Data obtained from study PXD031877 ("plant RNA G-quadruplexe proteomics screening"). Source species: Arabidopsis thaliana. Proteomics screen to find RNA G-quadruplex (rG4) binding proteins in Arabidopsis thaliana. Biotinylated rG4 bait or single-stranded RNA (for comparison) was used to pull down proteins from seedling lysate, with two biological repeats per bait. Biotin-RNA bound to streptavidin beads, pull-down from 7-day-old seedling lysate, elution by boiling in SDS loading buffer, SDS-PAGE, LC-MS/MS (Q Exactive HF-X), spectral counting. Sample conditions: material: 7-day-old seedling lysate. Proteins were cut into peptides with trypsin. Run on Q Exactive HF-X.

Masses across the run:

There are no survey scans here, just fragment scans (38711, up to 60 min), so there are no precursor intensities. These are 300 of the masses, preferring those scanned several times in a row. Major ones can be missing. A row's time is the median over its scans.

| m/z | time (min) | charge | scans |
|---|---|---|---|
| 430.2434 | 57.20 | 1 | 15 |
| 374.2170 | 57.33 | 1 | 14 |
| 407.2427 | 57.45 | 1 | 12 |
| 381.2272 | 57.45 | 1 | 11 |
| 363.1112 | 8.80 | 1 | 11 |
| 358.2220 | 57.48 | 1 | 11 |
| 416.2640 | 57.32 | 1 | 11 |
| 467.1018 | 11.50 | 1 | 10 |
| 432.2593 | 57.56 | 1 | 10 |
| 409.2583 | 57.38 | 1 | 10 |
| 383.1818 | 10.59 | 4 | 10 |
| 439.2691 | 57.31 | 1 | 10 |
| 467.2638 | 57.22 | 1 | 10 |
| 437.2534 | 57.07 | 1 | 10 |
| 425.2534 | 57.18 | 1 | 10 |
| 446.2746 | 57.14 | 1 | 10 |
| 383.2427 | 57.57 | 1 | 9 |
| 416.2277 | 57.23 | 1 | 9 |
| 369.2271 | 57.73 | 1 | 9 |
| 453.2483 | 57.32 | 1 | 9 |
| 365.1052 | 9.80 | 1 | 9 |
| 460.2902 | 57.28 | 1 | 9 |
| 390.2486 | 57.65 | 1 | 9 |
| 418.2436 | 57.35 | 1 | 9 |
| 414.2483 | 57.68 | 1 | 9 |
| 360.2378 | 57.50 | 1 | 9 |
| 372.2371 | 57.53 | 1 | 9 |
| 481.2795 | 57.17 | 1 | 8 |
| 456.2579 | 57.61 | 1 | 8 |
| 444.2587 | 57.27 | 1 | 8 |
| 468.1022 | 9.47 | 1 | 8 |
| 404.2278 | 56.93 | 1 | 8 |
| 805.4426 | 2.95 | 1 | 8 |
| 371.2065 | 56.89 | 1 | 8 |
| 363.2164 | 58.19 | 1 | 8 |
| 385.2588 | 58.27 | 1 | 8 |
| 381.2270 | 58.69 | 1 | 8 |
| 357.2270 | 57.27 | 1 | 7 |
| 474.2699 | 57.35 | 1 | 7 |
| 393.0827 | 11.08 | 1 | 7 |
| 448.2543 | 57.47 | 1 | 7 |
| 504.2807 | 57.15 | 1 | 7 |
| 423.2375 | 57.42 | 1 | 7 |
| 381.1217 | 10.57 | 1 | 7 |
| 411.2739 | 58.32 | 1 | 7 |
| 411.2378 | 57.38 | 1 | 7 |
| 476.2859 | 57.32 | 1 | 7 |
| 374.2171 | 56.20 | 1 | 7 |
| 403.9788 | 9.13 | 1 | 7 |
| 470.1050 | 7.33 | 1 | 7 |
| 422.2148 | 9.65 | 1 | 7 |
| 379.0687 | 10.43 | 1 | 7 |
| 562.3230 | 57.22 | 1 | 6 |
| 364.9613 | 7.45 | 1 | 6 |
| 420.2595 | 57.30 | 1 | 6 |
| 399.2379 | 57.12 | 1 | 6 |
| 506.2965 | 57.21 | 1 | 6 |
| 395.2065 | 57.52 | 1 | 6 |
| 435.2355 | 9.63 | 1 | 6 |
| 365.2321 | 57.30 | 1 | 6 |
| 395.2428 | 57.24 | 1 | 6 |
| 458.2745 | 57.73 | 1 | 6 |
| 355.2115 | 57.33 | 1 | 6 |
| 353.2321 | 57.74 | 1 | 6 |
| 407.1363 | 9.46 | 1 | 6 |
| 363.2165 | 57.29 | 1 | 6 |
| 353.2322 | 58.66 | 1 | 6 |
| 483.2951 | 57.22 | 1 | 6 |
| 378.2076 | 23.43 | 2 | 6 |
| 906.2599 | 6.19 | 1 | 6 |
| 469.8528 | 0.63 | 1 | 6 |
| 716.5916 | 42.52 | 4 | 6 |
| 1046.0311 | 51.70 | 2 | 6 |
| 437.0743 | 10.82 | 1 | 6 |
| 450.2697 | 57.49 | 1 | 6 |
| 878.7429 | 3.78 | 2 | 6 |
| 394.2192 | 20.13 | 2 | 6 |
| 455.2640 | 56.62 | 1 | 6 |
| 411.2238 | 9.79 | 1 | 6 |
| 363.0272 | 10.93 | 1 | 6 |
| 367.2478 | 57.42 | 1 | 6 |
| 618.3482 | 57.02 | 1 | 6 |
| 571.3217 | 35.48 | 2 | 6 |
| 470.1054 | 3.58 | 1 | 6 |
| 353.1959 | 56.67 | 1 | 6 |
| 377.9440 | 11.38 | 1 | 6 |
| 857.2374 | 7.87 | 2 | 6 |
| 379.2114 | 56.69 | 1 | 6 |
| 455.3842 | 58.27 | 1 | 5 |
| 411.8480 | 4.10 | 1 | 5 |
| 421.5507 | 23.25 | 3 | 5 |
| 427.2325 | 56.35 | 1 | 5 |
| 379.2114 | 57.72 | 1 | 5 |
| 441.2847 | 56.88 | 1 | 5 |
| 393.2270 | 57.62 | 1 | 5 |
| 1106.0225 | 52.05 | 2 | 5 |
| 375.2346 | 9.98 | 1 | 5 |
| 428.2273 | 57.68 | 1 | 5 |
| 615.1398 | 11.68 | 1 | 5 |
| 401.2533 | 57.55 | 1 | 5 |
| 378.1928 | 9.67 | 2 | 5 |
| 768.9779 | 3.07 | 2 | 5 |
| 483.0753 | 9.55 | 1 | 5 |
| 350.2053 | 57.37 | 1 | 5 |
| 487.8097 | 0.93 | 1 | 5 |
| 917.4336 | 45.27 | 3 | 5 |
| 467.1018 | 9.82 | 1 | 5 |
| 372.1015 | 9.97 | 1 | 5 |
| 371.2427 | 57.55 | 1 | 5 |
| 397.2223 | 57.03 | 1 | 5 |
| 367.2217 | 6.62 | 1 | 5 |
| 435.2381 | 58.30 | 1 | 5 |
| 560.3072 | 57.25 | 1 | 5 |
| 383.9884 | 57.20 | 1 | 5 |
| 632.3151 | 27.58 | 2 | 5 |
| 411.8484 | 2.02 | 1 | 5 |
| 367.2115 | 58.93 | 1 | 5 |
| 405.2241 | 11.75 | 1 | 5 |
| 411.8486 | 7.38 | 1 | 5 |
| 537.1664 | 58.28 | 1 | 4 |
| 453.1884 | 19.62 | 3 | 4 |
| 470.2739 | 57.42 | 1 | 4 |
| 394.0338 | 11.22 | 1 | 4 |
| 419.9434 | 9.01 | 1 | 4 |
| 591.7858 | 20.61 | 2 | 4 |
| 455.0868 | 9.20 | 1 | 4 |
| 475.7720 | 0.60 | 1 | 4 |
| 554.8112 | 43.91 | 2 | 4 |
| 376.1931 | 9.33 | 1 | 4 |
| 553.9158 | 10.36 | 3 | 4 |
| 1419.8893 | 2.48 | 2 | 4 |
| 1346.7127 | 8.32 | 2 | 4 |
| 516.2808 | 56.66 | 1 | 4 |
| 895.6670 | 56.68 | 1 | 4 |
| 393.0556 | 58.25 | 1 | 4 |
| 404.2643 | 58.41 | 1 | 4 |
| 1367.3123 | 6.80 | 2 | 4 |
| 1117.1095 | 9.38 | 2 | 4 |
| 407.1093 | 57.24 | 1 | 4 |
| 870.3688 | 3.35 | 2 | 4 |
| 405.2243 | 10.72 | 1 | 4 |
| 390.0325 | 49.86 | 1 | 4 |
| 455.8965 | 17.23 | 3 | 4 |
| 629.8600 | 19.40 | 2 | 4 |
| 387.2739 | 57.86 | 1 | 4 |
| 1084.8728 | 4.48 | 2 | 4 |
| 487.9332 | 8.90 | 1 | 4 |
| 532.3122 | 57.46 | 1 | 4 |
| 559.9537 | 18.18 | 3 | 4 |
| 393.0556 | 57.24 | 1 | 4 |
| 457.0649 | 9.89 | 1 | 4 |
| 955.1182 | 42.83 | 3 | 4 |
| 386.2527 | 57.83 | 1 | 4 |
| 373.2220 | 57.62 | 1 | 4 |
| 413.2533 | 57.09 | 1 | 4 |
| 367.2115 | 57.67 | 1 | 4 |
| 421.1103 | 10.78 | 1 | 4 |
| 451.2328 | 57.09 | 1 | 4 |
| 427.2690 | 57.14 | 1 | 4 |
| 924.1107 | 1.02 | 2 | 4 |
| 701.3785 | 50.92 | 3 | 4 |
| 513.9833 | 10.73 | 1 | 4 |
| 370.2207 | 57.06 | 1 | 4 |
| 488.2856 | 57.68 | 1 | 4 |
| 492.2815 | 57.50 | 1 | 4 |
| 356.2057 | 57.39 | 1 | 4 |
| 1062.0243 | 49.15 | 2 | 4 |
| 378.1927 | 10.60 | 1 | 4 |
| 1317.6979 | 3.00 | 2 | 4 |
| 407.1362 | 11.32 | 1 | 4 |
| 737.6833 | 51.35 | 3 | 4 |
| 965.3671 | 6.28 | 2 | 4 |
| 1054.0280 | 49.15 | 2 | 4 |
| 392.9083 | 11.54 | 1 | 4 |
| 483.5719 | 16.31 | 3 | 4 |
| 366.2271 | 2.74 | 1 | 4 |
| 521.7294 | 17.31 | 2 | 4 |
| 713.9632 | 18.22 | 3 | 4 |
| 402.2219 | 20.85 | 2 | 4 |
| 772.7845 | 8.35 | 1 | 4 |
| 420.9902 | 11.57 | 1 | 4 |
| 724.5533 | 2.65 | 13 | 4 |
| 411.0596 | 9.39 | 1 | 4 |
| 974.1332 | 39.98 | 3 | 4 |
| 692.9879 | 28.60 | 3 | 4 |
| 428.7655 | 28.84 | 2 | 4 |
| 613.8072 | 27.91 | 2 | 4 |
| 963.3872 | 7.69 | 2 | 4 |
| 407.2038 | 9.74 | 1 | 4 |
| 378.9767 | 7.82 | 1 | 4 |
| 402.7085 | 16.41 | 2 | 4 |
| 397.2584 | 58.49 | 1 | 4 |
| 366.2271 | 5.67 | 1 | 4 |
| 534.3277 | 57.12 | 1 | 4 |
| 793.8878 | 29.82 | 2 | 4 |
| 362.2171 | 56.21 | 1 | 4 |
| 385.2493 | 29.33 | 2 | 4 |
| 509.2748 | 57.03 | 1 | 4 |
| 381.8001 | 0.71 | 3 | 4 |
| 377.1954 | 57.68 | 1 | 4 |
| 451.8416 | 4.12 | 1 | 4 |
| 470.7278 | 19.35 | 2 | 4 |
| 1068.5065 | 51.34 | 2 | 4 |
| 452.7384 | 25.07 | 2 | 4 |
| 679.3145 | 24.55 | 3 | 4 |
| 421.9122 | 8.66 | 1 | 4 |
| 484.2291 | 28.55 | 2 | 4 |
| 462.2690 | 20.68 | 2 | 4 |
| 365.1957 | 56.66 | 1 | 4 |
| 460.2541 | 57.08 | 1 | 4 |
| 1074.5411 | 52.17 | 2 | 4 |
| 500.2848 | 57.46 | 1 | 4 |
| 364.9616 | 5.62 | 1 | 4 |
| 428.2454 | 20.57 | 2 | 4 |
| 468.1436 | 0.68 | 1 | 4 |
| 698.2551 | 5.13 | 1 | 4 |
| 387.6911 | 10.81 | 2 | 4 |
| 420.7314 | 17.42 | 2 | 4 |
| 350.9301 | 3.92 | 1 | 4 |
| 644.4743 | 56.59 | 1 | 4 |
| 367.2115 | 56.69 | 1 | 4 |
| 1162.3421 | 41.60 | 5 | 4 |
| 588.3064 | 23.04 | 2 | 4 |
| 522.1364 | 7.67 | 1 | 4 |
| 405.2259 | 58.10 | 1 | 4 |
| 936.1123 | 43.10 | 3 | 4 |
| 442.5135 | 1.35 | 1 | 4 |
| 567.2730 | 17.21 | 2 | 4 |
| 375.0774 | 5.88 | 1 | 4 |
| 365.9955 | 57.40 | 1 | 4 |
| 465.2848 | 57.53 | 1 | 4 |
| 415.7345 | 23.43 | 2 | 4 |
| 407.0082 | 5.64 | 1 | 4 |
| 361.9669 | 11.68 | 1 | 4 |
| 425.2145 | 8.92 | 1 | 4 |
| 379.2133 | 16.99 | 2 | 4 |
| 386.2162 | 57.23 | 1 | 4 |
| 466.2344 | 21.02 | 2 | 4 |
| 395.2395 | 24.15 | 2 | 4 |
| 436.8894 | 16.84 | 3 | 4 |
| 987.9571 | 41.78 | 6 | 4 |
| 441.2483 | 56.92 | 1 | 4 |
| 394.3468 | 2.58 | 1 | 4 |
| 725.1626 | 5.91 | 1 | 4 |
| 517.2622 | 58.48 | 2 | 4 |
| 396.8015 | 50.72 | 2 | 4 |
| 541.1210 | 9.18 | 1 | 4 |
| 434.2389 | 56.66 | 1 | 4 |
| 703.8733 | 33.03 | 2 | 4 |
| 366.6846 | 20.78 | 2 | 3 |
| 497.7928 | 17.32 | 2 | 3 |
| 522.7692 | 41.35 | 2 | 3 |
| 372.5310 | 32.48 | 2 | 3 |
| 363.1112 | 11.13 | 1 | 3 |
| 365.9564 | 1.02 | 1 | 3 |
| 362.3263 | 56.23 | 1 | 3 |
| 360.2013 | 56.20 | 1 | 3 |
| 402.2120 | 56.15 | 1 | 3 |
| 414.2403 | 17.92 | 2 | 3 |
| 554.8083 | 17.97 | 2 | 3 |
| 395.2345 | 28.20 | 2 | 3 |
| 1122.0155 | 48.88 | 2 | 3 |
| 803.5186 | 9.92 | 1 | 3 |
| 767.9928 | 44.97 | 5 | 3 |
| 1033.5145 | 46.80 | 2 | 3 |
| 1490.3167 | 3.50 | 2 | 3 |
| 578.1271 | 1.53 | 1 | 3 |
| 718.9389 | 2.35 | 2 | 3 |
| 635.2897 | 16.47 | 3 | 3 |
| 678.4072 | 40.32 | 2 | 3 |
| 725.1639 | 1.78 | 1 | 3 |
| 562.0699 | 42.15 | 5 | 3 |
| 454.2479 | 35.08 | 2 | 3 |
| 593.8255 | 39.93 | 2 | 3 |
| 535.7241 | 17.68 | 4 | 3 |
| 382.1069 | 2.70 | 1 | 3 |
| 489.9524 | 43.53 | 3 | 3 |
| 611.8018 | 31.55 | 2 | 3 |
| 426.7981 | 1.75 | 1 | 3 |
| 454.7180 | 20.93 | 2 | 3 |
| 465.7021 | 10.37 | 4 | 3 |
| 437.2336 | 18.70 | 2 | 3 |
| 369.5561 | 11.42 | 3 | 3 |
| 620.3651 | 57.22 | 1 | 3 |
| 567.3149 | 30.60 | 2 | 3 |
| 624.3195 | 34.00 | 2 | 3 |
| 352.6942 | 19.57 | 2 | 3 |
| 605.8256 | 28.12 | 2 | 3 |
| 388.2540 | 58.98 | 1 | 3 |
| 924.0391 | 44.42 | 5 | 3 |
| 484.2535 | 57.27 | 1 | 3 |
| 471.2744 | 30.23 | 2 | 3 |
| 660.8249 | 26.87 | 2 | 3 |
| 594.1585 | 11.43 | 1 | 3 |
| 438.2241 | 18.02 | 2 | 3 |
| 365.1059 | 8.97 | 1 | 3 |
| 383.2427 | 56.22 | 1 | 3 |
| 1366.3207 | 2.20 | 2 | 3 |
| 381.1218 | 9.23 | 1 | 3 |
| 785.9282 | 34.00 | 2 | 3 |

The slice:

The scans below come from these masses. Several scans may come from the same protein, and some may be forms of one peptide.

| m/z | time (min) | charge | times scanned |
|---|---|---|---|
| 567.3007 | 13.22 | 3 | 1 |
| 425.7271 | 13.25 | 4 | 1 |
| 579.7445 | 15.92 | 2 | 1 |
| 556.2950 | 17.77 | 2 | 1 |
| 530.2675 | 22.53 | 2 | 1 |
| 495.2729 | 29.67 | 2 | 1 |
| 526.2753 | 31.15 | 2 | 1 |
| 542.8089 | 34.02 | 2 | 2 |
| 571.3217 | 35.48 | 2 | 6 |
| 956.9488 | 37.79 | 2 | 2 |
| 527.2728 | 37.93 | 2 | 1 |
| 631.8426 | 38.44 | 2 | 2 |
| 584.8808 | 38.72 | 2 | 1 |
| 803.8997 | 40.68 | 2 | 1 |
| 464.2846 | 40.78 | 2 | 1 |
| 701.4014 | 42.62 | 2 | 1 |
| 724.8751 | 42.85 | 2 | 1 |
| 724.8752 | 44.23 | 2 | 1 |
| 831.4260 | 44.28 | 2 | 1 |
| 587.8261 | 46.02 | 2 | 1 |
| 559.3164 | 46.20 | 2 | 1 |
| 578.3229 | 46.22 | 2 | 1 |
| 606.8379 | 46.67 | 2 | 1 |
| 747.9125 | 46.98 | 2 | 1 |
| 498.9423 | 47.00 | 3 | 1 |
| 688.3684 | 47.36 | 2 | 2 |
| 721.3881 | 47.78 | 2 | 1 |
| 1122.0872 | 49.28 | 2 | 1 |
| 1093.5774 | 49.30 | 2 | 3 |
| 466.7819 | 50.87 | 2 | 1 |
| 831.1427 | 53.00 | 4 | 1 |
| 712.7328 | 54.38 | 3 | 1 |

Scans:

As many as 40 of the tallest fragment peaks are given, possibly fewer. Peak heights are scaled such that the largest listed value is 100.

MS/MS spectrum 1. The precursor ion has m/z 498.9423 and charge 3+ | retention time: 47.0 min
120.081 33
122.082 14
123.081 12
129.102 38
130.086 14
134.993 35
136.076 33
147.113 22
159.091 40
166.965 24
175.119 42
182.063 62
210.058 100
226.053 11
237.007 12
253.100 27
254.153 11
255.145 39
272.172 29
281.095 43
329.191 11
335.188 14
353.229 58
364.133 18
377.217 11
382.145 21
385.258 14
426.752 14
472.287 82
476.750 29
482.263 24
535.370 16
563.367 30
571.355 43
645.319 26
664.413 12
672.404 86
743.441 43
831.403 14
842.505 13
Explained peaks: 147.11 [y(1) +K]; 335.19 [y(3) +ST]; 482.26 [y(4) +F]; 645.32 [y(5) +Y]; 831.40 [y(6) +W]; 353.23 [b(3) +RPV]; 563.37 [b(5) +PL]; 664.41 [b(6) +T]; 129.10 [y(1)-H2O]; 130.09 [y(1)-NH3]; 535.37 [a(5)]; 120.08 [imm F]; 136.08 [imm Y]; 159.09 [imm W]
Candidates:
1. RPVPLTWYFSTK | secure

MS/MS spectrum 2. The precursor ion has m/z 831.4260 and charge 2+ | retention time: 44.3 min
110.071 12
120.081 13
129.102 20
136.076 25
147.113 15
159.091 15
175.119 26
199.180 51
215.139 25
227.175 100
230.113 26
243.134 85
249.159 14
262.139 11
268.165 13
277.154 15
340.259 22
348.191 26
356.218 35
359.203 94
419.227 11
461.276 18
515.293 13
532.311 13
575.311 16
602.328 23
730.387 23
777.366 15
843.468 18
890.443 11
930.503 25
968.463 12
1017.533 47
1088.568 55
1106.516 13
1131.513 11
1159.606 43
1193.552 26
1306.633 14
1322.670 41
Explained peaks: 147.11 [y(1) +K]; 262.14 [y(2) +D]; 777.37 [y(7)]; 890.44 [y(8) +I]; 1106.52 [y(10) +SE]; 1193.55 [y(11) +S]; 1306.63 [y(12) +L]; 243.13 [b(2) +IE]; 356.22 [b(3) +I]; 129.10 [y(1)-H2O]; 215.14 [a(2)]
Candidates:
1. IEILSSEISDEAIDK | secure
Likely also present: LLIYAASSLQSGVPSR/2 at m/z 831.47, with 175.12 [y(1)]; 227.18 [b(2)]; 340.26 [b(3)]; 359.20 [y(3)]; 515.29 [y(5)]; 602.33 [y(6)]; 730.39 [y(7)]; 843.47 [y(8)]; 930.50 [y(9)]; 1017.53 [y(10)]; 1088.57 [y(11)]; 1159.61 [y(12)]; 1322.67 [y(13)]

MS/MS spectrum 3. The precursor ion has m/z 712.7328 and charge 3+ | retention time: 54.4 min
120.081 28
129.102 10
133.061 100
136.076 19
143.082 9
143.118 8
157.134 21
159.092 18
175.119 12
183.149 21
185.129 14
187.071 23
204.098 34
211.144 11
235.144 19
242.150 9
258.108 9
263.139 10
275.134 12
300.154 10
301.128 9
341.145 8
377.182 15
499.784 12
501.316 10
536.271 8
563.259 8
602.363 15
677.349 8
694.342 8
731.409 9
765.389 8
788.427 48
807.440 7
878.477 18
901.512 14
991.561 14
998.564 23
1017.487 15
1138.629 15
Explained peaks: 175.12 [y(1) +R]; 501.32 [y(5)]; 602.36 [y(6) +T]; 731.41 [y(7) +E]; 788.43 [y(8) +G]; 901.51 [y(9) +L]; 998.56 [y(10) +P]; 499.78 [y(10)++]; 185.13 [b(2) +AL]; 300.15 [b(3) +D]; 765.39 [b(7)]; 878.48 [b(8) +L]; 991.56 [b(9) +I]; 1138.63 [b(10) +F]; 157.13 [a(2)]; 143.08 [int AA]; 183.15 [int PL-CO]; 187.07 [int GE]; 211.14 [int PL]; 120.08 [imm F]
Candidates:
1. ALDINTHLIFPLGETAAAIR | secure

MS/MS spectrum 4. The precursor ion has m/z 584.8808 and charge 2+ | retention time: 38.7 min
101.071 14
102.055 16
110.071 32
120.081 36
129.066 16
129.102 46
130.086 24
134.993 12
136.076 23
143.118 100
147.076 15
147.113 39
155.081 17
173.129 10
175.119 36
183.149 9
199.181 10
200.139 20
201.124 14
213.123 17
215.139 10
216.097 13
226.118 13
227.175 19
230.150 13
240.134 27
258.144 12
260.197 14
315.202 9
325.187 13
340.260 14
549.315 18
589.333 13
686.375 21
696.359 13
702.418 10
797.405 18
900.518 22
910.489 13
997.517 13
Explained peaks: no assignments
Candidates: unidentified

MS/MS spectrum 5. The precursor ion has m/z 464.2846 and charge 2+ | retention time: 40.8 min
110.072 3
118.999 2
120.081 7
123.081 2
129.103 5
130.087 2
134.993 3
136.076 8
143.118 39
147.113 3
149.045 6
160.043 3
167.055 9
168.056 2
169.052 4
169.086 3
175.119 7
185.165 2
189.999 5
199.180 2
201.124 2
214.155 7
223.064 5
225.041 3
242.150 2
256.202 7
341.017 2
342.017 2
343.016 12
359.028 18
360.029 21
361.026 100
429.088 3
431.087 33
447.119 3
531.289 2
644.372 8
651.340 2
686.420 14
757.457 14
Explained peaks: 175.12 [y(1) +R]; 686.42 [y(6)]; 757.46 [y(7) +A]; 242.15 [b(2) +[Carbamidomethyl]-IA]; 143.12 [a(1)]; 214.16 [a(2)]
Candidates:
1. [Carbamidomethyl]-IAGLEVLR | uncertain
2. GLLLENIR | outside chance
Another sequence also explains some of the peaks.

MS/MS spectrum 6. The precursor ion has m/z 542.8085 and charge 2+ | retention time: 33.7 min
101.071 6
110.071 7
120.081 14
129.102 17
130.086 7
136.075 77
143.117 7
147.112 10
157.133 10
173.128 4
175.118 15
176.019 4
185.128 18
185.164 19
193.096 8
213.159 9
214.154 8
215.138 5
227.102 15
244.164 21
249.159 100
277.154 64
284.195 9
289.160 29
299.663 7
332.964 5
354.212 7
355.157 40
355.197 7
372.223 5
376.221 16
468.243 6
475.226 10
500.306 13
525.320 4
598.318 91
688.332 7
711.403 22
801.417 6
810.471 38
Explained peaks: 175.12 [y(1) +R]; 289.16 [y(2) +N]; 475.23 [y(4) +AD]; 688.33 [y(6) +NV]; 801.42 [y(7) +L]; 185.13 [b(2) +LA]; 284.20 [b(3) +V]; 157.13 [a(2)]
Candidates:
1. LAVLNVADNR | probable

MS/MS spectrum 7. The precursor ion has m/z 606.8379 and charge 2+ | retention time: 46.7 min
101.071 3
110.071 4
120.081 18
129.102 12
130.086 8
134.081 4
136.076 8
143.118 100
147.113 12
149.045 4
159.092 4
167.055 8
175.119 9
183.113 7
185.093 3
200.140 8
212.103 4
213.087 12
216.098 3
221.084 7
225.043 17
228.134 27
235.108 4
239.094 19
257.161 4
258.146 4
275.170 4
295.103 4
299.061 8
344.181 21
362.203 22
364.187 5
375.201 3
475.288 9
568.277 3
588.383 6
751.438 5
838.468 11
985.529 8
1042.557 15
Explained peaks: 147.11 [y(1) +K]; 275.17 [y(2) +Q]; 362.20 [y(3) +S]; 475.29 [y(4) +I]; 751.44 [y(6) +YL]; 838.47 [y(7) +S]; 985.53 [y(8) +F]; 1042.56 [y(9) +G]; 228.13 [b(2) +[Carbamidomethyl]-IG]; 375.20 [b(3) +F]; 129.10 [y(1)-H2O]; 130.09 [y(1)-NH3]; 257.16 [y(2)-H2O]; 258.15 [y(2)-NH3]; 143.12 [a(1)]; 200.14 [a(2)]; 216.10 [int SQ]; 235.11 [int FS]; 364.19 [int SYL]; 101.07 [imm Q]; 120.08 [imm F]; 136.08 [imm Y]
Candidates:
1. [Carbamidomethyl]-IGFSYLISQK | probable

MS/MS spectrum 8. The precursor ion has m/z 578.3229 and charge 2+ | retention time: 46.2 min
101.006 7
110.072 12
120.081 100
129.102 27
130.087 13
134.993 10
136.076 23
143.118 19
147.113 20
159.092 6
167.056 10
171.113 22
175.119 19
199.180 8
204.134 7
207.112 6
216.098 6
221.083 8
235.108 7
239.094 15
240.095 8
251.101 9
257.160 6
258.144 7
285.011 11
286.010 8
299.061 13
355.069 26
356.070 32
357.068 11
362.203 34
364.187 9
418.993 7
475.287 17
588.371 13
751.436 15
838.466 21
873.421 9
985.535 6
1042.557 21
Relative to scan 7, this peptide measures about 57.03 Da lighter. Shared peaks include that scan's y(1), y(3), y(4), y(6), y(7), y(8) and y(9).
Explained peaks: 147.11 [y(1) +K]; 362.20 [y(3) +SQ]; 475.29 [y(4) +I]; 588.37 [y(5) +L]; 751.44 [y(6) +Y]; 838.47 [y(7) +S]; 985.54 [y(8) +F]; 1042.56 [y(9) +G]; 171.11 [b(2) +IG]; 129.10 [y(1)-H2O]; 130.09 [y(1)-NH3]; 257.16 [y(2)-H2O]; 258.14 [y(2)-NH3]; 143.12 [a(2)]; 207.11 [int FS-CO]; 216.10 [int SQ]; 235.11 [int FS]; 251.10 [int SY]; 364.19 [int SYL]; 120.08 [imm F]; 136.08 [imm Y]
Candidates:
1. IGFSYLISQK | secure

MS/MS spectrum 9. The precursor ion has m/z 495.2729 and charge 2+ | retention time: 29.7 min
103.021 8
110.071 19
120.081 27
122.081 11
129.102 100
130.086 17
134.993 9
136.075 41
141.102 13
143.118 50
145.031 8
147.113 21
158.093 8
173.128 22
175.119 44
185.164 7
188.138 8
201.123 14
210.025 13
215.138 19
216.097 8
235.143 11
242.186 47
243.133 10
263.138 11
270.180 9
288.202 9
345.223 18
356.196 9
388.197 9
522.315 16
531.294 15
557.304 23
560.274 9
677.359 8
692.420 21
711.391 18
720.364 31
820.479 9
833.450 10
Explained peaks: 175.12 [y(1) +R]; 345.22 [y(3) +AV]; 557.30 [y(5) +PD]; 720.36 [y(6) +Y]; 833.45 [y(7) +L]; 270.18 [b(2) +[Carbamidomethyl]-VL]; 158.09 [y(1)-NH3]; 129.10 [a(1)]; 242.19 [a(2)]; 136.08 [imm Y]
Candidates:
1. [Carbamidomethyl]-VLYPDAVR | probable

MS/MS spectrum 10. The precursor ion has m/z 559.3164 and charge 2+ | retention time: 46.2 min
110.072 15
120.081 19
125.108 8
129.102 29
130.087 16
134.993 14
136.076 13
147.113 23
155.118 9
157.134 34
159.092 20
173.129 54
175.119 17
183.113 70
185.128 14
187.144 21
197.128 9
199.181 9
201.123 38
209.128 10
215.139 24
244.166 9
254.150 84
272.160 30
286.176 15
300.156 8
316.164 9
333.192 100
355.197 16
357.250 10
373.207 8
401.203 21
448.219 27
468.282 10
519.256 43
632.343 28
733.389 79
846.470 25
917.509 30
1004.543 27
Explained peaks: 147.11 [y(1) +K]; 333.19 [y(2) +W]; 448.22 [y(3) +D]; 519.26 [y(4) +A]; 632.34 [y(5) +I]; 733.39 [y(6) +T]; 846.47 [y(7) +I]; 917.51 [y(8) +A]; 1004.54 [y(9) +S]; 201.12 [b(2) +LS]; 272.16 [b(3) +A]; 129.10 [y(1)-H2O]; 130.09 [y(1)-NH3]; 316.16 [y(2)-NH3]; 183.11 [b(2)-H2O]; 254.15 [b(3)-H2O]; 468.28 [b(5)-H2O]; 173.13 [a(2)]; 244.17 [a(3)]; 157.13 [int AI-CO]; 185.13 [int AI]; 187.14 [int IT-CO]; 197.13 [int IT-H2O]; 215.14 [int IT]; 286.18 [int AIT]; 300.16 [int IAD]; 373.21 [int SAIT]; 401.20 [int TIAD]; 159.09 [imm W]
Candidates:
1. LSAITIADWK | secure

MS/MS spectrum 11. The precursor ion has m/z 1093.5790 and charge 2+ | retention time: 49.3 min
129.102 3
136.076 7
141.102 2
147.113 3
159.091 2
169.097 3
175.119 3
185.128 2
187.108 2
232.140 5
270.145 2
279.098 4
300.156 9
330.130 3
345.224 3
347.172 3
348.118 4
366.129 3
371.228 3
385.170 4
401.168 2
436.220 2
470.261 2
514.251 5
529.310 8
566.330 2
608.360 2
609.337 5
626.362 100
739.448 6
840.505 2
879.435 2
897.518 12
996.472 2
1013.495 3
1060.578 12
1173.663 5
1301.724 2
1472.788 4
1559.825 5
Explained peaks: 175.12 [y(1) +R]; 232.14 [y(2) +G]; 345.22 [y(3) +L]; 529.31 [y(5) +PS]; 626.36 [y(6) +P]; 739.45 [y(7) +I]; 897.52 [y(9) +GT]; 1060.58 [y(10) +Y]; 1173.66 [y(11) +L]; 1301.72 [y(12) +Q]; 1472.79 [y(14) +GN]; 1559.83 [y(15) +S]; 185.13 [b(2) +LA]; 300.16 [b(3) +D]; 514.25 [b(5) +VD]; 1013.50 [b(10)]; 609.34 [y(6)-NH3]; 996.47 [b(10)-NH3]; 330.13 [int DVD]; 401.17 [int ADVD]; 136.08 [imm Y]
Candidates:
1. LADVDLSGNQLYGTIPPSLGR | secure

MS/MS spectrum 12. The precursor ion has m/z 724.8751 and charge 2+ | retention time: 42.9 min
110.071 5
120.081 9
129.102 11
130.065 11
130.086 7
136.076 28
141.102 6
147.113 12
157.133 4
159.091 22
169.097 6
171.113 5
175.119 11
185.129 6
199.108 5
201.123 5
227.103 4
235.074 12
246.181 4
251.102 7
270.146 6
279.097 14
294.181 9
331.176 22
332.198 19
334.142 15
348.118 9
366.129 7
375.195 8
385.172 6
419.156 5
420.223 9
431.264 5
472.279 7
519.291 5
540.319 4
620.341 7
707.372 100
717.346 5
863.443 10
Explained peaks: no assignments
Candidates: unknown

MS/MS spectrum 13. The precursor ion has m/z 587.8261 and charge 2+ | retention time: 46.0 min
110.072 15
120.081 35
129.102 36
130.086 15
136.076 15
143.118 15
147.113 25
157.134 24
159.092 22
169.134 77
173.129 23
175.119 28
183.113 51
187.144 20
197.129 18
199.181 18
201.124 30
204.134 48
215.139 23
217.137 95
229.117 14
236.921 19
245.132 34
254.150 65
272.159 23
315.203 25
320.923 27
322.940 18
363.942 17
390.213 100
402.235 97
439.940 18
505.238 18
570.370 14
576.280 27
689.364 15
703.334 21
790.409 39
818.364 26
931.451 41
Explained peaks: no assignments
Candidates: no confident match

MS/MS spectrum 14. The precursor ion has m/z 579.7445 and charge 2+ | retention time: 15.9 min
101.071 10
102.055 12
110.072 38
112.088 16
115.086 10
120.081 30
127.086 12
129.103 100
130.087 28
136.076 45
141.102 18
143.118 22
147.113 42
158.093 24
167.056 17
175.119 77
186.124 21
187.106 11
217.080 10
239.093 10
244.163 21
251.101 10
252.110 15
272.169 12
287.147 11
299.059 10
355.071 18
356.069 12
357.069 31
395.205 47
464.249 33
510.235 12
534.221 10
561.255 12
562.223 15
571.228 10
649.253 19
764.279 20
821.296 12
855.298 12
Explained peaks: 175.12 [y(1) +R]; 395.21 [y(3) +GY]; 510.24 [y(4) +D]; 855.30 [y(7) +DDD]; 534.22 [b(4)]; 649.25 [b(5) +D]; 764.28 [b(6) +D]; 821.30 [b(7) +G]; 158.09 [y(1)-NH3]; 287.15 [b(2)-NH3]; 571.23 [precursor-NH3++]; 112.09 [imm R-NH3]; 120.08 [imm F]; 136.08 [imm Y]
Candidates:
1. FRDDDDGYR | secure

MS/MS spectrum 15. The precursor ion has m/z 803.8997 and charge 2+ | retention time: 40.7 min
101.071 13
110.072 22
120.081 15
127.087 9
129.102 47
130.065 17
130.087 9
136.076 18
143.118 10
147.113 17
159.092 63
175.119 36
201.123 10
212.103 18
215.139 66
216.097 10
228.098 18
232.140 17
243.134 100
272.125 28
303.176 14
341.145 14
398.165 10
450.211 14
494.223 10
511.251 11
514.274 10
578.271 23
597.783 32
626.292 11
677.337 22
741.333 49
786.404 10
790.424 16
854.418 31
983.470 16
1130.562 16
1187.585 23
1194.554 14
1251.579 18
Explained peaks: 175.12 [y(1) +R]; 232.14 [y(2) +G]; 303.18 [y(3) +A]; 450.21 [y(4) +M[Oxidation]]; 578.27 [y(5) +Q]; 741.33 [y(6) +Y]; 854.42 [y(7) +L]; 983.47 [y(8) +E]; 1194.55 [y(10) +PN]; 597.78 [y(10)++]; 1251.58 [y(11) +G]; 626.29 [y(11)++]; 243.13 [b(2) +IE]; 514.27 [y(5)-CH4SO]; 677.34 [y(6)-CH4SO]; 790.42 [y(7)-CH4SO]; 1130.56 [y(10)-CH4SO]; 1187.59 [y(11)-CH4SO]; 215.14 [a(2)]; 212.10 [int PN]; 341.15 [int PNE]; 398.17 [int GPNE]; 101.07 [imm Q]; 136.08 [imm Y]
Candidates:
1. IELGPNELYQM[Oxidation]AGR | secure

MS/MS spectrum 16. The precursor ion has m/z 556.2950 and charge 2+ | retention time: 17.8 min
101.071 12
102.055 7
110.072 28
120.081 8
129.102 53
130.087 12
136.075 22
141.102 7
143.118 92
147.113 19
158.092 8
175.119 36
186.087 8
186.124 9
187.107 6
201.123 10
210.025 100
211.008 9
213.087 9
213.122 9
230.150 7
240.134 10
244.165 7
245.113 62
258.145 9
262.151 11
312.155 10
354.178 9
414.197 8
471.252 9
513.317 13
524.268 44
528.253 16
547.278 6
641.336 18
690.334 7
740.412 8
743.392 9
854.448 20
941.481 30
Explained peaks: 175.12 [y(1) +R]; 262.15 [y(2) +S]; 528.25 [y(4) +HE]; 641.34 [y(5) +I]; 740.41 [y(6) +V]; 854.45 [y(7) +N]; 941.48 [y(8) +S]; 258.15 [b(2) +[Carbamidomethyl]-IS]; 471.25 [b(4) +NV]; 158.09 [y(1)-NH3]; 240.13 [b(2)-H2O]; 354.18 [b(3)-H2O]; 143.12 [a(1)]; 230.15 [a(2)]; 102.06 [imm E]; 110.07 [imm H]
Candidates:
1. [Carbamidomethyl]-ISNVIHESR | probable

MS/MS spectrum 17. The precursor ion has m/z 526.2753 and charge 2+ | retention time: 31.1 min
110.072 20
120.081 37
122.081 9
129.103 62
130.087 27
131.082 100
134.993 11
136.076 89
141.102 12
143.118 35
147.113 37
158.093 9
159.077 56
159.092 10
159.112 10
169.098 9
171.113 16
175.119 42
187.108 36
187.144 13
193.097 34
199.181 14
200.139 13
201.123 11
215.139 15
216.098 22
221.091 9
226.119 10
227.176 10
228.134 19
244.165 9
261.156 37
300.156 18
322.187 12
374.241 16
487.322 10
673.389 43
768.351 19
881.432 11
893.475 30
Explained peaks: 147.11 [y(1) +K]; 261.16 [y(2) +N]; 374.24 [y(3) +L]; 487.32 [y(4) +L]; 673.39 [y(6) +GE]; 893.48 [y(8) +GY]; 159.08 [b(2) +SA]; 216.10 [b(3) +G]; 129.10 [y(1)-H2O]; 130.09 [y(1)-NH3]; 131.08 [a(2)]; 193.10 [int GY-CO]; 199.18 [int LL-CO]; 200.14 [int LN-CO]; 221.09 [int GY]; 227.18 [int LL]; 228.13 [int LN]; 300.16 [int GEL]; 136.08 [imm Y]
Candidates:
1. SAGYGELLNK | secure

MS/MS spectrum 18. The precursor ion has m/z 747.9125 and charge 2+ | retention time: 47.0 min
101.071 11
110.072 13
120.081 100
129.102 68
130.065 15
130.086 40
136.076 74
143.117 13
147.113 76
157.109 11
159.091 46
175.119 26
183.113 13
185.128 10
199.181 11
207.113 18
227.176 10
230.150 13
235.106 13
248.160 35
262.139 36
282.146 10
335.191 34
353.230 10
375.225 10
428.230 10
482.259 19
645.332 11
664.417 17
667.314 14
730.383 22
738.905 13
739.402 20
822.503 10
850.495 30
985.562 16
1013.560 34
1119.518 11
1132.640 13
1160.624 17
The same neutral mass as scan 1, in a different charge state and at about the same time. Shared peaks include scan 1's b(3), b(6), y(1), y(3), y(4) and y(5).
Explained peaks: 147.11 [y(1) +K]; 248.16 [y(2) +T]; 335.19 [y(3) +S]; 482.26 [y(4) +F]; 645.33 [y(5) +Y]; 353.23 [b(3) +RPV]; 664.42 [b(6) +PLT]; 850.50 [b(7) +W]; 1013.56 [b(8) +Y]; 1160.62 [b(9) +F]; 129.10 [y(1)-H2O]; 130.09 [y(1)-NH3]; 230.15 [y(2)-H2O]; 822.50 [a(7)]; 985.56 [a(8)]; 738.91 [precursor-H2O++]; 739.40 [precursor-NH3++]; 207.11 [int FS-CO]; 235.11 [int FS]; 120.08 [imm F]; 136.08 [imm Y]; 159.09 [imm W]
Candidates:
1. RPVPLTWYFSTK | secure

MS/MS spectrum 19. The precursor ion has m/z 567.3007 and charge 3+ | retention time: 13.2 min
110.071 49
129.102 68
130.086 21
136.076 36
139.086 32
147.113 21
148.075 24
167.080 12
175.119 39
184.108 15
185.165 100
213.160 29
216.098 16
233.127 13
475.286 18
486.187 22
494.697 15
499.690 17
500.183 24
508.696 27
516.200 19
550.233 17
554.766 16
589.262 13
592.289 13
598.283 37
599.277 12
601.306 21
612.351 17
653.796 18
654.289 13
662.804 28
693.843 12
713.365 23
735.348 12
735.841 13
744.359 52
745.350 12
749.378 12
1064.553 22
Explained peaks: 147.11 [y(1) +K]; 475.29 [y(4) +TQV]; 612.35 [y(5) +H]; 1064.55 [y(9)]; 601.31 [y(10)++ +H]; 693.84 [y(12)++ +NA]; 744.36 [y(13)++ +T]; 213.16 [b(2) +VL]; 129.10 [y(1)-H2O]; 130.09 [y(1)-NH3]; 185.17 [a(2)]; 110.07 [imm H]
Candidates:
1. VLTNAHSVEHHTQVK | secure

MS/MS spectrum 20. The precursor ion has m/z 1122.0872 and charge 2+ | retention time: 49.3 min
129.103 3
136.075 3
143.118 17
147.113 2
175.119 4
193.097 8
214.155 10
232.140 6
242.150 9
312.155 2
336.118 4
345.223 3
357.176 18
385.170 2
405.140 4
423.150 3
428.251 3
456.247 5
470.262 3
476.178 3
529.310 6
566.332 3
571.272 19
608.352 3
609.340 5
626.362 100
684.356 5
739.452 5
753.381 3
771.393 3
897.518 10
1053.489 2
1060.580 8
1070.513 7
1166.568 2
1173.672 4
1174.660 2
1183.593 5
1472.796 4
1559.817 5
Compared with scan 11, the neutral mass is about 57.02 Da heavier. Recurring here: scan 11's y(5), y(6), y(7), y(9), y(10), y(11), y(14) and y(15). Moved by the same mass: that scan's b(2) to 242.15, b(3) to 357.18, b(5) to 571.27, b(10) to 1070.51.
Explained peaks: 175.12 [y(1) +R]; 232.14 [y(2) +G]; 345.22 [y(3) +L]; 529.31 [y(5) +PS]; 626.36 [y(6) +P]; 739.45 [y(7) +I]; 897.52 [y(9) +GT]; 1060.58 [y(10) +Y]; 1173.67 [y(11) +L]; 1472.80 [y(14) +GNQ]; 1559.82 [y(15) +S]; 242.15 [b(2) +[Carbamidomethyl]-LA]; 357.18 [b(3) +D]; 456.25 [b(4) +V]; 571.27 [b(5) +D]; 684.36 [b(6) +L]; 771.39 [b(7) +S]; 1070.51 [b(10) +GNQ]; 1183.59 [b(11) +L]; 608.35 [y(6)-H2O]; 609.34 [y(6)-NH3]; 753.38 [b(7)-H2O]; 1053.49 [b(10)-NH3]; 1166.57 [b(11)-NH3]; 143.12 [a(1)]; 214.16 [a(2)]; 428.25 [a(4)]; 136.08 [imm Y]
Candidates:
1. [Carbamidomethyl]-LADVDLSGNQLYGTIPPSLGR | favoured

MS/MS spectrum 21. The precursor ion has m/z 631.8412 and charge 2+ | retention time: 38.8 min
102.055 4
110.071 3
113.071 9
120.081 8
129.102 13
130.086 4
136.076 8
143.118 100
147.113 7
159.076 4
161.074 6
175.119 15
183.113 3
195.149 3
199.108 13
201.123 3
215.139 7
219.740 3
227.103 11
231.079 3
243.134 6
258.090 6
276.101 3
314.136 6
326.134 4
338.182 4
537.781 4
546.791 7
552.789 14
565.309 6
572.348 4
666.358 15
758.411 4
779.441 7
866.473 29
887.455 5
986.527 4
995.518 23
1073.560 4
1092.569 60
Explained peaks: 175.12 [y(1) +R]; 338.18 [y(2) +Y]; 565.31 [y(4) +NI]; 666.36 [y(5) +T]; 779.44 [y(6) +L]; 866.47 [y(7) +S]; 995.52 [y(8) +E]; 1092.57 [y(9) +P]; 546.79 [y(9)++]; 537.78 [y(9)-H2O++]; 143.12 [a(1)]; 183.11 [int SL-H2O]; 199.11 [int PE-CO]; 201.12 [int SL]; 215.14 [int LT]; 227.10 [int PE]; 314.14 [int PES]; 102.06 [imm E]; 136.08 [imm Y]
Candidates:
1. [Carbamidomethyl]-IPESLTNIYR | probable

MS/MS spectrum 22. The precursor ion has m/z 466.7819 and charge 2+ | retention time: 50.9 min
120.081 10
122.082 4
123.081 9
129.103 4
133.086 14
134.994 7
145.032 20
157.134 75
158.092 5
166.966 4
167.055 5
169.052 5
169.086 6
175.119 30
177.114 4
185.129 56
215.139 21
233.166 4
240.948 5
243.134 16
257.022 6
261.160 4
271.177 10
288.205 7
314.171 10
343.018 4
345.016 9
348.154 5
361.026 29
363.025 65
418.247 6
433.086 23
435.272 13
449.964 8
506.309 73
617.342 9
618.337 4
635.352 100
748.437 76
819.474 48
Explained peaks: 175.12 [y(1) +R]; 288.21 [y(2) +L]; 435.27 [y(3) +F]; 506.31 [y(4) +A]; 635.35 [y(5) +E]; 748.44 [y(6) +I]; 819.47 [y(7) +A]; 185.13 [b(2) +LA]; 158.09 [y(1)-NH3]; 271.18 [y(2)-NH3]; 418.25 [y(3)-NH3]; 617.34 [y(5)-H2O]; 157.13 [a(2)]; 215.14 [int IE-CO]; 233.17 [int FL-CO]; 243.13 [int IE]; 261.16 [int FL]; 314.17 [int AIE]; 348.15 [int EAF]; 120.08 [imm F]
Candidates:
1. LAIEAFLR | secure

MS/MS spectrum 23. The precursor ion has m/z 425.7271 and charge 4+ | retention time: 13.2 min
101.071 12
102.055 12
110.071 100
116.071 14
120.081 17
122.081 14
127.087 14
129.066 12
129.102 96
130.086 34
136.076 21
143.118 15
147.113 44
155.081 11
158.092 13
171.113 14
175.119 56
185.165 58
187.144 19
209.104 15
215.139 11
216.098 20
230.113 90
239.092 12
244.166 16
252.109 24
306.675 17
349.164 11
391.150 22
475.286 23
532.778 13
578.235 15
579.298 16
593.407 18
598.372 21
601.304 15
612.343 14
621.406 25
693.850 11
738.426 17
The same neutral mass as scan 19, in a different charge state and at about the same time. Recurring here: that scan's y(1), y(4), y(5), y(10)++ and y(12)++.
Explained peaks: 147.11 [y(1) +K]; 475.29 [y(4) +TQV]; 612.34 [y(5) +H]; 306.68 [y(5)++]; 532.78 [y(9)++]; 601.30 [y(10)++ +H]; 693.85 [y(12)++ +NA]; 129.10 [y(1)-H2O]; 130.09 [y(1)-NH3]; 185.17 [a(2)]; 101.07 [imm Q]; 102.06 [imm E]; 110.07 [imm H]
Candidates:
1. VLTNAHSVEHHTQVK | probable

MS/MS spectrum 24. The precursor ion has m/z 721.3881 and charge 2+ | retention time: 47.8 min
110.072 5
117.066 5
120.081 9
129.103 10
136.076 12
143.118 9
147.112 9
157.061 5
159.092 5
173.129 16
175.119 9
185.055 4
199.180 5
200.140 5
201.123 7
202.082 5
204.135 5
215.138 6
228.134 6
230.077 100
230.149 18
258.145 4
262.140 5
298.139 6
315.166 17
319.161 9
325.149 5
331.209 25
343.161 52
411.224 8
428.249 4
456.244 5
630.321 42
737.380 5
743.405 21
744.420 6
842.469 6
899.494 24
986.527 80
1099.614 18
Explained peaks: 175.12 [y(1) +R]; 331.21 [y(3) +VG]; 630.32 [y(6) +PSD]; 743.41 [y(7) +I]; 842.47 [y(8) +V]; 899.49 [y(9) +G]; 986.53 [y(10) +S]; 1099.61 [y(11) +I]; 230.08 [b(2) +NN[Deamidated]]; 343.16 [b(3) +L]; 456.24 [b(4) +I]; 325.15 [b(3)-H2O]; 202.08 [a(2)]; 315.17 [a(3)]; 428.25 [a(4)]; 173.13 [int IS-CO]; 201.12 [int IS]; 258.15 [int ISG]
Candidates:
1. NN[Deamidated]LISGVIPSDVGR | favoured
2. N[Deamidated]NLISGVIPSDVGR | outside chance
The site of the modification is ambiguous.

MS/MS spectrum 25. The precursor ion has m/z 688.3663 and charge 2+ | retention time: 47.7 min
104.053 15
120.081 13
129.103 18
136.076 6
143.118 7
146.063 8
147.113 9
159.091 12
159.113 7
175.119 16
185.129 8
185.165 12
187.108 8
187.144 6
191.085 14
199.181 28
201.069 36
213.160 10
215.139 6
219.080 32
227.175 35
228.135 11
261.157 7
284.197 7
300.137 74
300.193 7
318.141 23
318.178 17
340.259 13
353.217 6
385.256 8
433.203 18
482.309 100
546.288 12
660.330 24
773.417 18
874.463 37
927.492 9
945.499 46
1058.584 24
Explained peaks: 147.11 [y(1) +K]; 261.16 [y(2) +N]; 318.18 [y(3) +G]; 433.20 [y(4) +D]; 546.29 [y(5) +L]; 660.33 [y(6) +N]; 773.42 [y(7) +L]; 874.46 [y(8) +T]; 945.50 [y(9) +A]; 1058.58 [y(10) +L]; 219.08 [b(2) +MS]; 129.10 [y(1)-H2O]; 927.49 [y(9)-H2O]; 201.07 [b(2)-H2O]; 300.14 [b(3)-H2O]; 191.09 [a(2)]; 159.11 [int SV-CO]; 185.13 [int LA]; 185.17 [int VL-CO]; 187.11 [int SV]; 187.14 [int TL-CO]; 213.16 [int VL]; 215.14 [int TL]; 228.14 [int LN]; 284.20 [int VLA]; 300.19 [int SVL]; 104.05 [imm M]
Candidates:
1. MSVLATLNLDGNK | secure

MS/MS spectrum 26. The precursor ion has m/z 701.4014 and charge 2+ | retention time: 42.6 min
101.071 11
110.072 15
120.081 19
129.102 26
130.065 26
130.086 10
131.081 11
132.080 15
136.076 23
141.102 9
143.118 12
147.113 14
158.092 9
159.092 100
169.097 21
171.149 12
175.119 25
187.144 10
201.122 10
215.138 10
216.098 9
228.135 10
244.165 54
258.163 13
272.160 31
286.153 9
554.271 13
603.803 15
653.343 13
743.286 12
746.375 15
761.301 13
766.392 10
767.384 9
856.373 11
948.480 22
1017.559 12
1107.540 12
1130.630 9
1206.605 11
Explained peaks: 147.11 [y(1) +K]; 1017.56 [y(11)]; 1130.63 [y(12) +I]; 272.16 [b(2) +[Carbamidomethyl]-TL]; 129.10 [y(1)-H2O]; 130.09 [y(1)-NH3]; 201.12 [y(2)-NH3]; 131.08 [a(1)]; 244.17 [a(2)]
Candidates:
1. [Carbamidomethyl]-TLIAEAAAVSTVAK | outside chance

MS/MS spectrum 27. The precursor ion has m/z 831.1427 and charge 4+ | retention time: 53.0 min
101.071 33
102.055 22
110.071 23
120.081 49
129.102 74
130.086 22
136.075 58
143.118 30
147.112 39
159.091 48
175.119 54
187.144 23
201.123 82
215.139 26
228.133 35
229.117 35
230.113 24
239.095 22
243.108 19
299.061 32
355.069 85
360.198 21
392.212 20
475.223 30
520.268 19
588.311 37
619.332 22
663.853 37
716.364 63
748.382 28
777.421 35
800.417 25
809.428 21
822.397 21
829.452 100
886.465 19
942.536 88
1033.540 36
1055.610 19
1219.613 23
Explained peaks: no assignments
Candidates: unassigned

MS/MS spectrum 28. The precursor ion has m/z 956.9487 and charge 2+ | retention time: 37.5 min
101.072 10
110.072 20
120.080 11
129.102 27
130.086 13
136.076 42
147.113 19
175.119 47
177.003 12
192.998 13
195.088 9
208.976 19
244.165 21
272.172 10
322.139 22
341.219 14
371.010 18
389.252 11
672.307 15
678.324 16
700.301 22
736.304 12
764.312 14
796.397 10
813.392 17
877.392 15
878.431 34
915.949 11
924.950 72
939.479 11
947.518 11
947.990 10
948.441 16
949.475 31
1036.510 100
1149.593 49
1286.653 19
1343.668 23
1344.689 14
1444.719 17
Explained peaks: 175.12 [y(1) +R]; 389.25 [y(3) +LT]; 678.32 [y(5) +C[Carbamidomethyl]E]; 878.43 [y(7) +SI]; 949.48 [y(8) +A]; 1036.51 [y(9) +S]; 1149.59 [y(10) +I]; 1286.65 [y(11) +H]; 1343.67 [y(12) +G]; 1444.72 [y(13) +T]; 322.14 [b(3) +TGY]; 764.31 [b(7)]; 877.39 [b(8) +I]; 700.30 [b(7)-CH4SO]; 813.39 [b(8)-CH4SO]; 736.30 [a(7)]; 924.95 [precursor-CH4SO++]; 948.44 [precursor-NH3++]; 195.09 [int GH]; 110.07 [imm H]; 136.08 [imm Y]
Candidates:
1. TGYM[Oxidation]TGHISASIC[Carbamidomethyl]ELTR | secure

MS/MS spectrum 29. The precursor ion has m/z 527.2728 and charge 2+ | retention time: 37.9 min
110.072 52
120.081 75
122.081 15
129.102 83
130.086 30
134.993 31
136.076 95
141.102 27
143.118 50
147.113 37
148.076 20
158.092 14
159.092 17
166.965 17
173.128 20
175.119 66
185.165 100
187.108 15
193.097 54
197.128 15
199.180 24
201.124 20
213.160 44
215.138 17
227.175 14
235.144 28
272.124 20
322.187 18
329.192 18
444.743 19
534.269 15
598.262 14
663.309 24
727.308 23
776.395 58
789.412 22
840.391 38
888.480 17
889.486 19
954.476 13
Explained peaks: 175.12 [y(1) +R]; 322.19 [y(2) +F]; 598.26 [y(4) +M[Oxidation]E]; 727.31 [y(5) +E]; 840.39 [y(6) +L]; 213.16 [b(2) +VL]; 158.09 [y(1)-NH3]; 534.27 [y(4)-CH4SO]; 663.31 [y(5)-CH4SO]; 776.40 [y(6)-CH4SO]; 185.17 [a(2)]; 120.08 [imm F]
Candidates:
1. VLLEM[Oxidation]EFR with an M+1 precursor | probable

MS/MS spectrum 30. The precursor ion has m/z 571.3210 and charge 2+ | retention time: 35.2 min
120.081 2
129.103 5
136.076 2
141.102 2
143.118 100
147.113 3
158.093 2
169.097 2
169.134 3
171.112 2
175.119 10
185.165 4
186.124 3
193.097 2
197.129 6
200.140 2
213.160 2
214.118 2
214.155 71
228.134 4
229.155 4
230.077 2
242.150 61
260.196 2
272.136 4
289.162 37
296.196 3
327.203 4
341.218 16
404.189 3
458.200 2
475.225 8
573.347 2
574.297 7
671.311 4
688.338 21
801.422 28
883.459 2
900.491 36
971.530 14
Against scan 6, this peptide measures about 57.03 Da heavier. The peaks in common include scan 6's y(1), y(2), y(4), y(6) and y(7). Moved by the same mass: that scan's b(2) to 242.15, b(3) to 341.22.
Explained peaks: 175.12 [y(1) +R]; 289.16 [y(2) +N]; 404.19 [y(3) +D]; 475.23 [y(4) +A]; 574.30 [y(5) +V]; 688.34 [y(6) +N]; 801.42 [y(7) +L]; 900.49 [y(8) +V]; 971.53 [y(9) +A]; 171.11 [b(1) +[Carbamidomethyl]-L]; 242.15 [b(2) +A]; 341.22 [b(3) +V]; 158.09 [y(1)-NH3]; 272.14 [y(2)-NH3]; 458.20 [y(4)-NH3]; 671.31 [y(6)-NH3]; 883.46 [y(8)-NH3]; 143.12 [a(1)]; 214.16 [a(2)]; 185.17 [int VL-CO]; 186.12 [int NV-CO]; 200.14 [int LN-CO]; 213.16 [int VL]; 214.12 [int NV]; 228.13 [int LN]; 230.08 [int DN]; 327.20 [int VLN]
Candidates:
1. [Carbamidomethyl]-LAVLNVADNR | probable

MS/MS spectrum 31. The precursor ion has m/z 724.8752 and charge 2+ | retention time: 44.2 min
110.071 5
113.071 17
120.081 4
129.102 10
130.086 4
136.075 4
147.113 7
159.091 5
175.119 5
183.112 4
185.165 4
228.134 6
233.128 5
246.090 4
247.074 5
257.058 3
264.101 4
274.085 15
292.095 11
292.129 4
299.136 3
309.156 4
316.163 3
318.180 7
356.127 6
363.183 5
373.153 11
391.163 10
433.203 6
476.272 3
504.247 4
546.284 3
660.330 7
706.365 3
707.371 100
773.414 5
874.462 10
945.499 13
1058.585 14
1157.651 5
Against scan 25, this peptide measures about 73.02 Da heavier. The peaks in common include scan 25's y(3), y(4), y(5), y(6), y(7), y(8), y(9) and y(10). Shifted by that mass: that scan's b(2) to 292.10.
Explained peaks: 147.11 [y(1) +K]; 318.18 [y(3) +GN]; 433.20 [y(4) +D]; 546.28 [y(5) +L]; 660.33 [y(6) +N]; 773.41 [y(7) +L]; 874.46 [y(8) +T]; 945.50 [y(9) +A]; 1058.59 [y(10) +L]; 1157.65 [y(11) +V]; 292.10 [b(2) +[Carbamidomethyl]-M[Oxidation]S]; 391.16 [b(3) +V]; 504.25 [b(4) +L]; 129.10 [y(1)-H2O]; 130.09 [y(1)-NH3]; 274.09 [b(2)-H2O]; 373.15 [b(3)-H2O]; 264.10 [a(2)]
Candidates:
1. [Carbamidomethyl]-M[Oxidation]SVLATLNLDGNK | favoured

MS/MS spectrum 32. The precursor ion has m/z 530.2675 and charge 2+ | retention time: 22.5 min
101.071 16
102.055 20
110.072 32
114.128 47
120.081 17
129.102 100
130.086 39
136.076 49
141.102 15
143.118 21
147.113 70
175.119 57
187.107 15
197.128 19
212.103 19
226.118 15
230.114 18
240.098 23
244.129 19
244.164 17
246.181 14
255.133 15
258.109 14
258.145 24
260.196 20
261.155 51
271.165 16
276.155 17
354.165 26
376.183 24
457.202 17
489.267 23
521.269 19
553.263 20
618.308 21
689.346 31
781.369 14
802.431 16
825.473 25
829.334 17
Explained peaks: 147.11 [y(1) +K]; 261.16 [y(2) +N]; 376.18 [y(3) +D]; 489.27 [y(4) +I]; 618.31 [y(5) +E]; 689.35 [y(6) +A]; 802.43 [y(7) +L]; 258.11 [b(2) +QE]; 129.10 [y(1)-H2O]; 130.09 [y(1)-NH3]; 244.13 [y(2)-NH3]; 240.10 [b(2)-H2O]; 354.17 [b(3)-NH3]; 553.26 [b(5)-H2O]; 781.37 [b(7)-H2O]; 101.07 [a(1)]; 230.11 [a(2)]; 521.27 [precursor-H2O++]; 102.06 [imm E]
Candidates:
1. QELAEIDNK | secure

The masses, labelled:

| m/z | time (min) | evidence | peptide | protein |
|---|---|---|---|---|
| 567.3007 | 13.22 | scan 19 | VLTNAHSVEHHTQVK | DEGP9 |
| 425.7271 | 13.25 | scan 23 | VLTNAHSVEHHTQVK | DEGP9 |
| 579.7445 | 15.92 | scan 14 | FRDDDDGYR | ISE2 |
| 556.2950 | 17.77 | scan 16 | [Carbamidomethyl]-ISNVIHESR | ISE2 |
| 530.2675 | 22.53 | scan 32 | QELAEIDNK | ISE2 |
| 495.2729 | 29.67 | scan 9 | [Carbamidomethyl]-VLYPDAVR | ISE2 |
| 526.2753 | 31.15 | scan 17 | SAGYGELLNK | PNM1 |
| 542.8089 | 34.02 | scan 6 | LAVLNVADNR | Leucine-rich repeat (LRR) family protein (Q9LT39) |
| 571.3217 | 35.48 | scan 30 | [Carbamidomethyl]-LAVLNVADNR | Leucine-rich repeat (LRR) family protein (Q9LT39) |
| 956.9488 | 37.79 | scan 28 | TGYM[Oxidation]TGHISASIC[Carbamidomethyl]ELTR | Leucine-rich repeat (LRR) family protein (Q9LT39) |
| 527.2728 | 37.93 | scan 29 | VLLEM[Oxidation]EFR with an M+1 precursor | PNM1 |
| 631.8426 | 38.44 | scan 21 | [Carbamidomethyl]-IPESLTNIYR | Leucine-rich repeat (LRR) family protein (Q9LT39) |
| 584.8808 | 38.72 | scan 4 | unlabelled | - |
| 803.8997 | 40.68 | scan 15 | IELGPNELYQM[Oxidation]AGR | ISE2 |
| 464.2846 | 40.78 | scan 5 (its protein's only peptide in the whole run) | [Carbamidomethyl]-IAGLEVLR (only a guess) | HSP70-7 (or a close relative), if the peptide is right (rests on one peptide) |
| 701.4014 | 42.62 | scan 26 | [Carbamidomethyl]-TLIAEAAAVSTVAK (only a guess) | ISE2, if the peptide is right |
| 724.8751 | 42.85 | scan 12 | unlabelled | - |
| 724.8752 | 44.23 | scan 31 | [Carbamidomethyl]-M[Oxidation]SVLATLNLDGNK (uncertain) | Leucine-rich repeat (LRR) family protein (Q9LT39), if the peptide is right |
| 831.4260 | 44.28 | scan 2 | IEILSSEISDEAIDK | ISE2 |
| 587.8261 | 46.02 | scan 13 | unlabelled | - |
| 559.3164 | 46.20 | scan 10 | LSAITIADWK | Leucine-rich repeat (LRR) family protein (Q9LT39) |
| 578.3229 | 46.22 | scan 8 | IGFSYLISQK | DEGP9 |
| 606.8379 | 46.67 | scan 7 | [Carbamidomethyl]-IGFSYLISQK | DEGP9 |
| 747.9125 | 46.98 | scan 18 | RPVPLTWYFSTK | ISE2 |
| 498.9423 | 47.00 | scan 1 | RPVPLTWYFSTK | ISE2 |
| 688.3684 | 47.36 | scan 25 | MSVLATLNLDGNK | Leucine-rich repeat (LRR) family protein (Q9LT39) |
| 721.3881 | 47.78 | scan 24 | NN[Deamidated]LISGVIPSDVGR (site uncertain) | Leucine-rich repeat (LRR) family protein (Q9LT39) |
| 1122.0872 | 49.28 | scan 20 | [Carbamidomethyl]-LADVDLSGNQLYGTIPPSLGR (uncertain) | Leucine-rich repeat (LRR) family protein (Q9LT39), if the peptide is right |
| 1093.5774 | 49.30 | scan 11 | LADVDLSGNQLYGTIPPSLGR | Leucine-rich repeat (LRR) family protein (Q9LT39) |
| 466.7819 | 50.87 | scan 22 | LAIEAFLR | ISE2 |
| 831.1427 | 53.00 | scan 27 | unlabelled | - |
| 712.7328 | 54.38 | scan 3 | ALDINTHLIFPLGETAAAIR | ISE2 |

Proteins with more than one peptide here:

- Scans 1, 2, 3, 9, 14, 15, 16, 18, 22 and 32: 9 peptides of DExH-box ATP-dependent RNA helicase DExH15 chloroplastic (ISE2, B9DFG3). These scans cover residues 161-168, 334-345, 377-385, 480-487, 556-569, 669-692 and 984-1012 of its 1171 residues. Scan 26 may belong here too.
- Scans 6, 10, 11, 21, 24, 25, 28 and 30: 7 peptides of Leucine-rich repeat (LRR) family protein (At3g20820, Q9LT39). These scans cover residues 87-113, 153-162, 184-197 and 215-258 of its 365 residues. Scans 20 and 31 may belong here too.
- Scans 7, 8, 19 and 23: 2 peptides of Protease Do-like 9 (DEGP9, Q9FL12). These scans cover residues 164-178 and 401-410 of its 592 residues.
- Scans 17 and 29: 2 peptides of Small ribosomal subunit protein mL104 (rPPR9) (PNM1, Q9FME4). These scans cover residues 309-316 and 385-394 of its 521 residues.